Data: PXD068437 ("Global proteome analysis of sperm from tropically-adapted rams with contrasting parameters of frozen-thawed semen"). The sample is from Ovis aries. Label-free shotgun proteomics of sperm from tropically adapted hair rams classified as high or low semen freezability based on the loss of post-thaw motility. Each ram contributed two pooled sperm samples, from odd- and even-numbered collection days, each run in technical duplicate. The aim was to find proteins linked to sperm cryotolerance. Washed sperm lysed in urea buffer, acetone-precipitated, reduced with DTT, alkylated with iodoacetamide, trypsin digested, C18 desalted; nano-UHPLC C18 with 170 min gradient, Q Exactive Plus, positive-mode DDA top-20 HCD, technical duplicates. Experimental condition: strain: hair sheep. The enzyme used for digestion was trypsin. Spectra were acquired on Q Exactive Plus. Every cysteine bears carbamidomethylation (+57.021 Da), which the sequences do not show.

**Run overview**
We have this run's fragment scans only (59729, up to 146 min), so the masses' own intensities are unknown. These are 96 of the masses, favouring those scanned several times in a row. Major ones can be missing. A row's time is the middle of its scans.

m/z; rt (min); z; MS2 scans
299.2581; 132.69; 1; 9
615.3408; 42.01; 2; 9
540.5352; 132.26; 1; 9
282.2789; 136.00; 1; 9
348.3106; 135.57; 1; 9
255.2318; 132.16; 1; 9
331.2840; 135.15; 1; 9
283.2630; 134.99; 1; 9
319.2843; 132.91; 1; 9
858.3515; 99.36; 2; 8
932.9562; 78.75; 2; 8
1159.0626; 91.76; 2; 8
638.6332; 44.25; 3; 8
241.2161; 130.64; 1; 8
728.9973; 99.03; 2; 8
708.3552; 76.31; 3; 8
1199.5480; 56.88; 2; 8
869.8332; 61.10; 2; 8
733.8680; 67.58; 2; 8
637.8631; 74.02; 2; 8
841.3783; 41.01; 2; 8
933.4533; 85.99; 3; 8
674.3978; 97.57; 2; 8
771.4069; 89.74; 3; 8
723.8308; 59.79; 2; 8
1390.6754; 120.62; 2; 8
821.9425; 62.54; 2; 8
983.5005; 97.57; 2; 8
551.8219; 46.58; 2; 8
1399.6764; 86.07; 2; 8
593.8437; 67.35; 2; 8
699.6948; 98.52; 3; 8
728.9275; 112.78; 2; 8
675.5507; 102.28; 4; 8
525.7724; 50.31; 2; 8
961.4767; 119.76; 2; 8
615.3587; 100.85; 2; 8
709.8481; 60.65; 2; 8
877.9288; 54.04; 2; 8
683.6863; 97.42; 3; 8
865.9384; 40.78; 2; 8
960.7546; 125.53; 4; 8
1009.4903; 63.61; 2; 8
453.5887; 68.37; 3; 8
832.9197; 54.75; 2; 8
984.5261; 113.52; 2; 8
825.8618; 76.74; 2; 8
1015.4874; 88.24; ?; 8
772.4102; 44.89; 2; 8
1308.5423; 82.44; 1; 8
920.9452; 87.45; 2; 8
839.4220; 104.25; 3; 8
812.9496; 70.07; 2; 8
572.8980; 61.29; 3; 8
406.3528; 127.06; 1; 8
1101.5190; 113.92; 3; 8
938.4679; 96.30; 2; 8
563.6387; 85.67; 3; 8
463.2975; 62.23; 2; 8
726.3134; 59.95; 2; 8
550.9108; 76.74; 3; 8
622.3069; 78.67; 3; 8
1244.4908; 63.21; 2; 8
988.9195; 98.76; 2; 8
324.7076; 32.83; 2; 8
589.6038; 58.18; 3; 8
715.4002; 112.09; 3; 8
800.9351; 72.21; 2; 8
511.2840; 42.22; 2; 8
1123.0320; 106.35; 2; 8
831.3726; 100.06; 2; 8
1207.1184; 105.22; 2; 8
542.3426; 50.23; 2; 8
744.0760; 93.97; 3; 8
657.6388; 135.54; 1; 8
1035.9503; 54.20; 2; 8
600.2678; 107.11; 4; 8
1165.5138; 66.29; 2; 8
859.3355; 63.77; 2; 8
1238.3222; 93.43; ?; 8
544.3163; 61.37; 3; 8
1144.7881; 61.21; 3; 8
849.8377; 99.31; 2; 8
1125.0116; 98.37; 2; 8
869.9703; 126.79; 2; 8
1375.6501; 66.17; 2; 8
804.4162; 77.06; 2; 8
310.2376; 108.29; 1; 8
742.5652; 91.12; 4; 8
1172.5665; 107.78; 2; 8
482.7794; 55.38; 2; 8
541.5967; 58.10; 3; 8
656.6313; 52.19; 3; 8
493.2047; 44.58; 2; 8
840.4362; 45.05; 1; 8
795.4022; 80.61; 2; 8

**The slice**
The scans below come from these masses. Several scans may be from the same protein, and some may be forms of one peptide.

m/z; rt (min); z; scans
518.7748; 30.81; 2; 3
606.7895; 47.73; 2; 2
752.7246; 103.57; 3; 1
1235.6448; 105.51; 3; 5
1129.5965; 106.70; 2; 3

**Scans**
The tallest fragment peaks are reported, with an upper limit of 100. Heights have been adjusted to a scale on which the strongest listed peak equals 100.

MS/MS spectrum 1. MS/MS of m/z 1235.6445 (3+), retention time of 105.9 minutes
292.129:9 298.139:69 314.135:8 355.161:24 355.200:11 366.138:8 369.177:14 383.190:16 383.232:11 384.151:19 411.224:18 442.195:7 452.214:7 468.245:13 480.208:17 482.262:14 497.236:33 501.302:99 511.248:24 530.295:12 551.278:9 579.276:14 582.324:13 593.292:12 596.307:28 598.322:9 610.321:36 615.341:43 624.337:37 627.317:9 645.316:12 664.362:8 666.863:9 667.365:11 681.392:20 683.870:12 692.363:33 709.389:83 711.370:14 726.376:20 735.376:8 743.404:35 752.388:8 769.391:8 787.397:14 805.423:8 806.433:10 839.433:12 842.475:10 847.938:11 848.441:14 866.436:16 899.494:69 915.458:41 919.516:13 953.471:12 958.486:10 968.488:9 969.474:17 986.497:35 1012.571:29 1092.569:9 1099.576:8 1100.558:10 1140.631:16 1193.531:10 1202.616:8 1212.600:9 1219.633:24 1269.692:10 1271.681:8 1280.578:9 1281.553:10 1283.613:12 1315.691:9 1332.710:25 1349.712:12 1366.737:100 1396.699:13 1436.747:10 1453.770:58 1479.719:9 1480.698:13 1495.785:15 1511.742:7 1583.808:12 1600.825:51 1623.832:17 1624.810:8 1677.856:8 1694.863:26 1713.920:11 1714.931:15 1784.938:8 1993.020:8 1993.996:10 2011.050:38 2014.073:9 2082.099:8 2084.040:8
Peak labels: 292.129 [internal-YQ] | 298.139 [internal-APE] | 314.135 [internal-SPE] | 355.161 [internal-PEQ] | 355.200 [a4] | 369.177 [internal-APEA] | 383.190 [b4] | 384.151 [internal-PDGN] | 411.224 [internal-PEAL] | 442.195 [internal-SPEQ] | 468.245 [internal-PEQL] | 480.208 [b5-NH3] | 497.236 [b5] | 501.302 [y5] | 511.248 [internal-PIGDQ] | 582.324 [a6] | 593.292 [b6-NH3] | 596.307 [internal-PDGNIV] | 598.322 [y6-NH3] | 610.321 [b6] | 615.341 [y6] | 624.337 [internal-PIGDQL] | 681.392 [a7] | 683.870 [y13^2] | 692.363 [b7-NH3] | 709.389 [b7] | 726.376 [y7-NH3] | 743.404 [y7] | 806.433 [b8] | 842.475 [y8] | 848.441 [y16-H2O^2] | 899.494 [y9] | 919.516 [b9] | 1012.571 [y10] | 1140.631 [y11] | 1202.616 [b12-NH3] | 1219.633 [b12] | 1269.692 [y12] | 1315.691 [b13-NH3] | 1332.710 [b13] | 1349.712 [y13-NH3] | 1366.737 [y13] | 1436.747 [y14-NH3] | 1453.770 [y14] | 1495.785 [b14] | 1583.808 [y15-NH3] | 1600.825 [y15] | 1623.832 [b15] | 1677.856 [b16-NH3] | 1694.863 [b16] | 1713.920 [y16] | 1714.931 [y16 isotope] | 1784.938 [y17] | 1993.020 [y19-H2O] | 1993.996 [y19-NH3] | 2011.050 [y19] | 2082.099 [y20]
Candidate: LPDGNIVPIGDQLYQAPEALFSPEQLGVQNPGLSK
Match confidence: 99%
Protein: Actin related protein T2 (ACTRT2, A0AC11D443)

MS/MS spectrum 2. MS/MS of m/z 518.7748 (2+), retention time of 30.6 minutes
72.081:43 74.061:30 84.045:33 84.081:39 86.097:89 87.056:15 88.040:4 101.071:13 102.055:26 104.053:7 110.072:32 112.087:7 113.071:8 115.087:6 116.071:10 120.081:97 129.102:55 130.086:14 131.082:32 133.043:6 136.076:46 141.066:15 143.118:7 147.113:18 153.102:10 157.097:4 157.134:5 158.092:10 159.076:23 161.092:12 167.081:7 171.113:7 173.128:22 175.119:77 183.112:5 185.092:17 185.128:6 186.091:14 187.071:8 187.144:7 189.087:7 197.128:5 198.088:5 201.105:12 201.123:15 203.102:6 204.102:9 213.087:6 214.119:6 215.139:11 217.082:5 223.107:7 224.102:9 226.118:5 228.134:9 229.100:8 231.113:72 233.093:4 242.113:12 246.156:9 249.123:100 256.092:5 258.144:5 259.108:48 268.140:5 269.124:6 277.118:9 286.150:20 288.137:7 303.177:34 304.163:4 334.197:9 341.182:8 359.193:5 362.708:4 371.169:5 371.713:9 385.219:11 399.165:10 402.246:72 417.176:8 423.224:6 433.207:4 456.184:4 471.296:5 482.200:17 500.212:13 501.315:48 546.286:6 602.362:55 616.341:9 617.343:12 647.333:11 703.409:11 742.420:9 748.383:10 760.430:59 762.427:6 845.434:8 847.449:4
Peak labels: 72.081 [immonium V] | 74.061 [immonium T] | 84.045 [immonium E-H2O] | 101.071 [immonium Q] | 102.055 [a1] | 112.087 [immonium R-NH3] | 120.081 [immonium F] | 131.082 [internal-GT-CO] | 141.066 [internal-GT-H2O] | 158.092 [y1-NH3] | 159.076 [internal-GT] | 173.128 [internal-TV-CO] | 175.119 [y1] | 183.112 [internal-TV-H2O] | 185.092 [internal-TT-H2O] | 201.123 [internal-TV] | 203.102 [internal-TT] | 228.134 [internal-VQ] | 249.123 [a2] | 259.108 [b2-H2O] | 277.118 [b2] | 286.150 [y2-NH3] | 303.177 [y2] | 359.193 [internal-GTTV] | 371.713 [y7-H2O^2] | 385.219 [y3-NH3] | 402.246 [y3] | 417.176 [b4-H2O] | 501.315 [y4] | 602.362 [y5] | 703.409 [y6] | 742.420 [y7-H2O] | 760.430 [y7]
Candidate: EFGTTVVQR
Match confidence: 99%
Protein: Actin related protein T2 (ACTRT2, A0AC11D443)

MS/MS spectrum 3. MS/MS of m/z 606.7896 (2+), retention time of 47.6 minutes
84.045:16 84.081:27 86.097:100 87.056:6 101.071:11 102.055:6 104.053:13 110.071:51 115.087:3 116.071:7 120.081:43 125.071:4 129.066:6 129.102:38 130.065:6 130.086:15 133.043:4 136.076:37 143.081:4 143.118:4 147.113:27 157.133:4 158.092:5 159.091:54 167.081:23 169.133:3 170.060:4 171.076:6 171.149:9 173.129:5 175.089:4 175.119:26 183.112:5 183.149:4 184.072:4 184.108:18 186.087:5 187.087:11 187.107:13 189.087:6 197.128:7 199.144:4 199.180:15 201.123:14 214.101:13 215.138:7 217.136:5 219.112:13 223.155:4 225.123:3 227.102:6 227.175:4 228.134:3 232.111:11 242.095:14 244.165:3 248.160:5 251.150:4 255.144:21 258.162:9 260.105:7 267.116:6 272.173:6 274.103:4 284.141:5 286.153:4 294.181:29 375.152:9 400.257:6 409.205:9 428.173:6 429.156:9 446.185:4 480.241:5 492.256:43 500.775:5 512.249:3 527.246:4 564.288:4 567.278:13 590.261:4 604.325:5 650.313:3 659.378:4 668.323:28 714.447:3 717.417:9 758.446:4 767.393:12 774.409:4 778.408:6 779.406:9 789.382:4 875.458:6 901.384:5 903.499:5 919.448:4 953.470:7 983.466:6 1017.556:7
Peak labels: 84.045 [immonium Q-NH3] | 84.081 [immonium K-NH3] | 101.071 [a1] | 104.053 [immonium M] | 120.081 [immonium F] | 129.102 [y1-H2O] | 130.086 [y1-NH3] | 147.113 [y1] | 159.091 [immonium W] | 232.111 [a2] | 242.095 [b2-H2O] | 260.105 [b2] | 274.103 [internal-SAD] | 284.141 [y5^2] | 294.181 [y2] | 375.152 [internal-TSAD] | 409.205 [y3] | 428.173 [b3-H2O] | 429.156 [b3-NH3] | 446.185 [b3] | 480.241 [y4] | 527.246 [b4-H2O] | 567.278 [y5] | 650.313 [y6-H2O] | 668.323 [y6] | 767.393 [y7] | 901.384 [b8-H2O] | 953.470 [y8]
Candidate: QMWVTSADFK
Match confidence: 99%
Protein: Actin related protein T2 (ACTRT2, A0AC11D443)

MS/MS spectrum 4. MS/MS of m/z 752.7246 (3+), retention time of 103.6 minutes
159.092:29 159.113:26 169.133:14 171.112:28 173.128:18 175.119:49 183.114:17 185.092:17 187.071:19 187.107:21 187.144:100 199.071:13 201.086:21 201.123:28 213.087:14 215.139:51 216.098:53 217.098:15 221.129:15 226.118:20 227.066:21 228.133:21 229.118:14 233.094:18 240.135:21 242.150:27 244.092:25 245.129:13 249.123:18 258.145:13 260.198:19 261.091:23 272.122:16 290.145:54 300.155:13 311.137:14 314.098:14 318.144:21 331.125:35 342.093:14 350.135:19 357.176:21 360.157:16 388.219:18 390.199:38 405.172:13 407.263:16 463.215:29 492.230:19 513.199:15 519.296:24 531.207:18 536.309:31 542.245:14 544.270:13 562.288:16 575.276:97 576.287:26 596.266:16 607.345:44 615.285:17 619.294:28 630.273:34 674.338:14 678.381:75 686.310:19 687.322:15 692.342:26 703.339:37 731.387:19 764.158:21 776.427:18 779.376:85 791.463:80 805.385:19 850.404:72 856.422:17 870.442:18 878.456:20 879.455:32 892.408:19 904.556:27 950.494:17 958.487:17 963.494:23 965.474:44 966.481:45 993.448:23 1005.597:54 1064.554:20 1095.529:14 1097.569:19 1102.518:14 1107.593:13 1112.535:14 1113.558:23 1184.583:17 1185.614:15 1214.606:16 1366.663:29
Peak labels: 175.119 [y1] | 187.144 [a2] | 215.139 [b2] | 216.098 [internal-GGT] | 240.135 [internal-LSG-H2O] | 258.145 [internal-LSG] | 290.145 [y2] | 300.155 [internal-GEI] | 350.135 [internal-YGE] | 405.172 [y3] | 463.215 [internal-LYGE] | 575.276 [y5] | 686.310 [y6-NH3] | 703.339 [y6] | 776.427 [b7] | 850.404 [y7] | 963.494 [y8] | 1064.554 [y9] | 1366.663 [y13]
Candidate: TLYGEIVLSGGTTLFQGLDDR as its M+1 isotope
Match confidence: 99%
Protein: Actin related protein T2 (ACTRT2, A0AC11D443)

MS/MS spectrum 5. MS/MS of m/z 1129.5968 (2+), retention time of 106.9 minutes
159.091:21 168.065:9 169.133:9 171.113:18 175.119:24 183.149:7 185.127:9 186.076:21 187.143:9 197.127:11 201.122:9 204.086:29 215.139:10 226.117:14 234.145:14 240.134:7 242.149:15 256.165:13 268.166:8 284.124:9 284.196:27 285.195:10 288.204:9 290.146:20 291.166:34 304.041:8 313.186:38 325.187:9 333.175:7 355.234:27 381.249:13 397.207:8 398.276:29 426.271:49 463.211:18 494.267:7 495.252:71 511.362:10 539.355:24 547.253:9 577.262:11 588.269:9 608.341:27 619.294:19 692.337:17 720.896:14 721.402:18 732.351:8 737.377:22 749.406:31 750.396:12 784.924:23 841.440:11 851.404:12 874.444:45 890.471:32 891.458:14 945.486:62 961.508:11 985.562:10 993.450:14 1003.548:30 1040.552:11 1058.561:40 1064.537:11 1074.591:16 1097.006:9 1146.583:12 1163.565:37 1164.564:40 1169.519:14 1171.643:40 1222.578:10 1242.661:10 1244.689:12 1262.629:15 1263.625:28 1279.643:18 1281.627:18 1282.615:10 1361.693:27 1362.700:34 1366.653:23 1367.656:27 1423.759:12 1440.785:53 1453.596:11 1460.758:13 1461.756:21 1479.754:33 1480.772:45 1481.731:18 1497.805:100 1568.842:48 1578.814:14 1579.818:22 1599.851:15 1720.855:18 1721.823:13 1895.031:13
Peak labels: 175.119 [y1] | 187.143 [a2] | 197.127 [b2-H2O] | 215.139 [b2] | 290.146 [y2] | 945.486 [y8-H2O] | 1064.537 [y9] | 1366.653 [y13] | 1367.656 [y13 isotope] | 1479.754 [y14] | 1578.814 [y15] | 1579.818 [y15 isotope]
Candidate: TLYGEIVLSGGTTLFQGLDDR as its M+3 isotope
Match confidence: 60%
Protein: Actin related protein T2 (ACTRT2, A0AC11D443), if the peptide is right

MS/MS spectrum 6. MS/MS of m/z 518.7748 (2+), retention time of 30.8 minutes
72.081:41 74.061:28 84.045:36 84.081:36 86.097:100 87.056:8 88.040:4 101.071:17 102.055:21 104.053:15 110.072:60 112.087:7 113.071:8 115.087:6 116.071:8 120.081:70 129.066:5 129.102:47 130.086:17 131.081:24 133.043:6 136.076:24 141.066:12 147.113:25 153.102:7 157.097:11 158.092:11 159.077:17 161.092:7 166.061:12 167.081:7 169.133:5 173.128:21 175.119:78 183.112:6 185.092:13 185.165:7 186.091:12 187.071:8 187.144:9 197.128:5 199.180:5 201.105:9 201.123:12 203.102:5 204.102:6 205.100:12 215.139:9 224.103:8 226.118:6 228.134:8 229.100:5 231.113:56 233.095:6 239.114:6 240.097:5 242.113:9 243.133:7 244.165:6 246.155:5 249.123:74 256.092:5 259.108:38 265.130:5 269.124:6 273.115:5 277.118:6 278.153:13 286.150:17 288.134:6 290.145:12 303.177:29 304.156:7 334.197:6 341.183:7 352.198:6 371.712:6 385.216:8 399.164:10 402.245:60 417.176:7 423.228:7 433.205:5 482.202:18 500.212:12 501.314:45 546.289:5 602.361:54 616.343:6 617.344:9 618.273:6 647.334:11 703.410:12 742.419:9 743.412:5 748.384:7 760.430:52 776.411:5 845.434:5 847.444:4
The same precursor as scan 2 and at about the same time. The peaks in common include that scan's b2, y1, y2, y3, y4, y5, y6 and y7.
Peak labels: 72.081 [immonium V] | 74.061 [immonium T] | 84.045 [immonium E-H2O] | 101.071 [immonium Q] | 102.055 [a1] | 112.087 [immonium R-NH3] | 120.081 [immonium F] | 158.092 [y1-NH3] | 175.119 [y1] | 249.123 [a2] | 259.108 [b2-H2O] | 277.118 [b2] | 286.150 [y2-NH3] | 303.177 [y2] | 371.712 [y7-H2O^2] | 385.216 [y3-NH3] | 402.245 [y3] | 417.176 [b4-H2O] | 501.314 [y4] | 602.361 [y5] | 703.410 [y6] | 742.419 [y7-H2O] | 760.430 [y7]
Candidate: EFGTTVVQR
Match confidence: 99%
Protein: Actin related protein T2 (ACTRT2, A0AC11D443)

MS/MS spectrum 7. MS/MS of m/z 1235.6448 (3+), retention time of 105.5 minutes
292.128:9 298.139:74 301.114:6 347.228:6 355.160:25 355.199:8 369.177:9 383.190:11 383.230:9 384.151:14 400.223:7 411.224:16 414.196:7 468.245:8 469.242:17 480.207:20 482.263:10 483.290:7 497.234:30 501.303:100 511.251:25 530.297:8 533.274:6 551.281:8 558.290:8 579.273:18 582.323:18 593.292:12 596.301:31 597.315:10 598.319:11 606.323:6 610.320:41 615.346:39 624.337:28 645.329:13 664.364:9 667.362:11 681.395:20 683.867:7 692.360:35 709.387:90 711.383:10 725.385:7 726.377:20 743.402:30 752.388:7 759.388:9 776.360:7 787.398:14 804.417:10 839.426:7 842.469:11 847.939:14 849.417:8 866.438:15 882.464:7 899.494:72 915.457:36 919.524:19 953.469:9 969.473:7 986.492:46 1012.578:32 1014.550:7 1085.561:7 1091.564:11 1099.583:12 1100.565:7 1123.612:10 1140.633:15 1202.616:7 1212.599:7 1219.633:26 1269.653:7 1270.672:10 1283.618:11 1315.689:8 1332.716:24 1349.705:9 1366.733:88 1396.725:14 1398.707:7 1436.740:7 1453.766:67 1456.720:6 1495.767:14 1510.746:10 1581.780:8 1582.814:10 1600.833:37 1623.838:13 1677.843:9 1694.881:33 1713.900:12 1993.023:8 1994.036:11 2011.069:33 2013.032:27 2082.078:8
The same precursor as scan 1 and at about the same time. Shared peaks include that scan's y11, y13, y13^2, y14, y15, y16, y19 and y20.
Peak labels: 292.128 [internal-YQ] | 298.139 [internal-APE] | 301.114 [internal-GDQ] | 347.228 [y3] | 355.160 [internal-PEQ] | 355.199 [a4] | 369.177 [internal-APEA] | 383.190 [b4] | 384.151 [internal-PDGN] | 411.224 [internal-PEAL] | 414.196 [internal-IGDQ] | 468.245 [internal-PEQL] | 469.242 [a5] | 480.207 [b5-NH3] | 483.290 [y5-H2O] | 497.234 [b5] | 501.303 [y5] | 511.251 [internal-PIGDQ] | 533.274 [internal-QLYQ] | 558.290 [internal-PEALF] | 582.323 [a6] | 593.292 [b6-NH3] | 596.301 [internal-PDGNIV] | 598.319 [y6-NH3] | 610.320 [b6] | 615.346 [y6] | 624.337 [internal-PIGDQL] | 681.395 [a7] | 683.867 [y13^2] | 692.360 [b7-NH3] | 709.387 [b7] | 725.385 [y7-H2O] | 726.377 [y7-NH3] | 743.402 [y7] | 842.469 [y8] | 882.464 [y9-NH3] | 899.494 [y9] | 919.524 [b9] | 1012.578 [y10] | 1091.564 [b11] | 1123.612 [y11-NH3] | 1140.633 [y11] | 1202.616 [b12-NH3] | 1219.633 [b12] | 1315.689 [b13-NH3] | 1332.716 [b13] | 1349.705 [y13-NH3] | 1366.733 [y13] | 1436.740 [y14-NH3] | 1453.766 [y14] | 1495.767 [b14] | 1582.814 [y15-H2O] | 1600.833 [y15] | 1623.838 [b15] | 1677.843 [b16-NH3] | 1694.881 [b16] | 1713.900 [y16] | 1993.023 [y19-H2O] | 1994.036 [y19-NH3] | 2011.069 [y19] | 2082.078 [y20]
Candidate: LPDGNIVPIGDQLYQAPEALFSPEQLGVQNPGLSK
Match confidence: 99%
Protein: Actin related protein T2 (ACTRT2, A0AC11D443)

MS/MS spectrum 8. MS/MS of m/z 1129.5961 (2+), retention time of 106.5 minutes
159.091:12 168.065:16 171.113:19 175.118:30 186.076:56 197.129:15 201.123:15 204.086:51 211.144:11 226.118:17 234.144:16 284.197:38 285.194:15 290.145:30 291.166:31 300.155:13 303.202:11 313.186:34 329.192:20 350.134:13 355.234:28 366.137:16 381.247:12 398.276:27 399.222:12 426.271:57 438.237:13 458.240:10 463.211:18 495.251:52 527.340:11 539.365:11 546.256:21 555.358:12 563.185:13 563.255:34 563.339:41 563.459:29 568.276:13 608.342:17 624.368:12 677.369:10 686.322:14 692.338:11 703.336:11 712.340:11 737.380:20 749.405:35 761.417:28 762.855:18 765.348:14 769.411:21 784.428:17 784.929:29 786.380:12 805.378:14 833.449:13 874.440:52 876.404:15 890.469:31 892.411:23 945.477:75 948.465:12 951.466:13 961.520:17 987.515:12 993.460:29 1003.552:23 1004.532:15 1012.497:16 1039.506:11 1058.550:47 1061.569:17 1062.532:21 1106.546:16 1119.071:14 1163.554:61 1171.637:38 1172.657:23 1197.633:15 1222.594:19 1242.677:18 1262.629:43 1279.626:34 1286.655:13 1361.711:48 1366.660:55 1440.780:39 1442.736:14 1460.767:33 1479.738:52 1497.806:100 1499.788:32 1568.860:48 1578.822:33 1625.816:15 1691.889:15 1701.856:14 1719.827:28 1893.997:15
Peak labels: 175.118 [y1] | 197.129 [b2-H2O] | 290.145 [y2] | 546.256 [b5-H2O] | 703.336 [y6] | 945.477 [y8-H2O] | 1012.497 [y19-NH3^2] | 1119.071 [p-H2O^2] | 1222.594 [y11] | 1279.626 [y12] | 1366.660 [y13] | 1479.738 [y14] | 1578.822 [y15] | 1691.889 [y16]
Candidate: TLYGEIVLSGGTTLFQGLDDR as its M+3 isotope
Match confidence: 90%
Protein: Actin related protein T2 (ACTRT2, A0AC11D443)

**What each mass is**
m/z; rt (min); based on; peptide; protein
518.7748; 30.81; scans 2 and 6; EFGTTVVQR; ACTRT2
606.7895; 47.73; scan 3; QMWVTSADFK; ACTRT2
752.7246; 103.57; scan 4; TLYGEIVLSGGTTLFQGLDDR as its M+1 isotope; ACTRT2
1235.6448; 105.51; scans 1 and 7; LPDGNIVPIGDQLYQAPEALFSPEQLGVQNPGLSK; ACTRT2
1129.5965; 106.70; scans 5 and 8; TLYGEIVLSGGTTLFQGLDDR as its M+3 isotope; ACTRT2

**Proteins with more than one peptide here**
- Scans 1, 2, 3, 4, 6, 7 and 8: 4 peptides of Actin related protein T2 (ACTRT2, A0AC11D443). These scans cover residues 244-278, 294-314 and 356-374 of its 377 residues. Scan 5 may belong here too.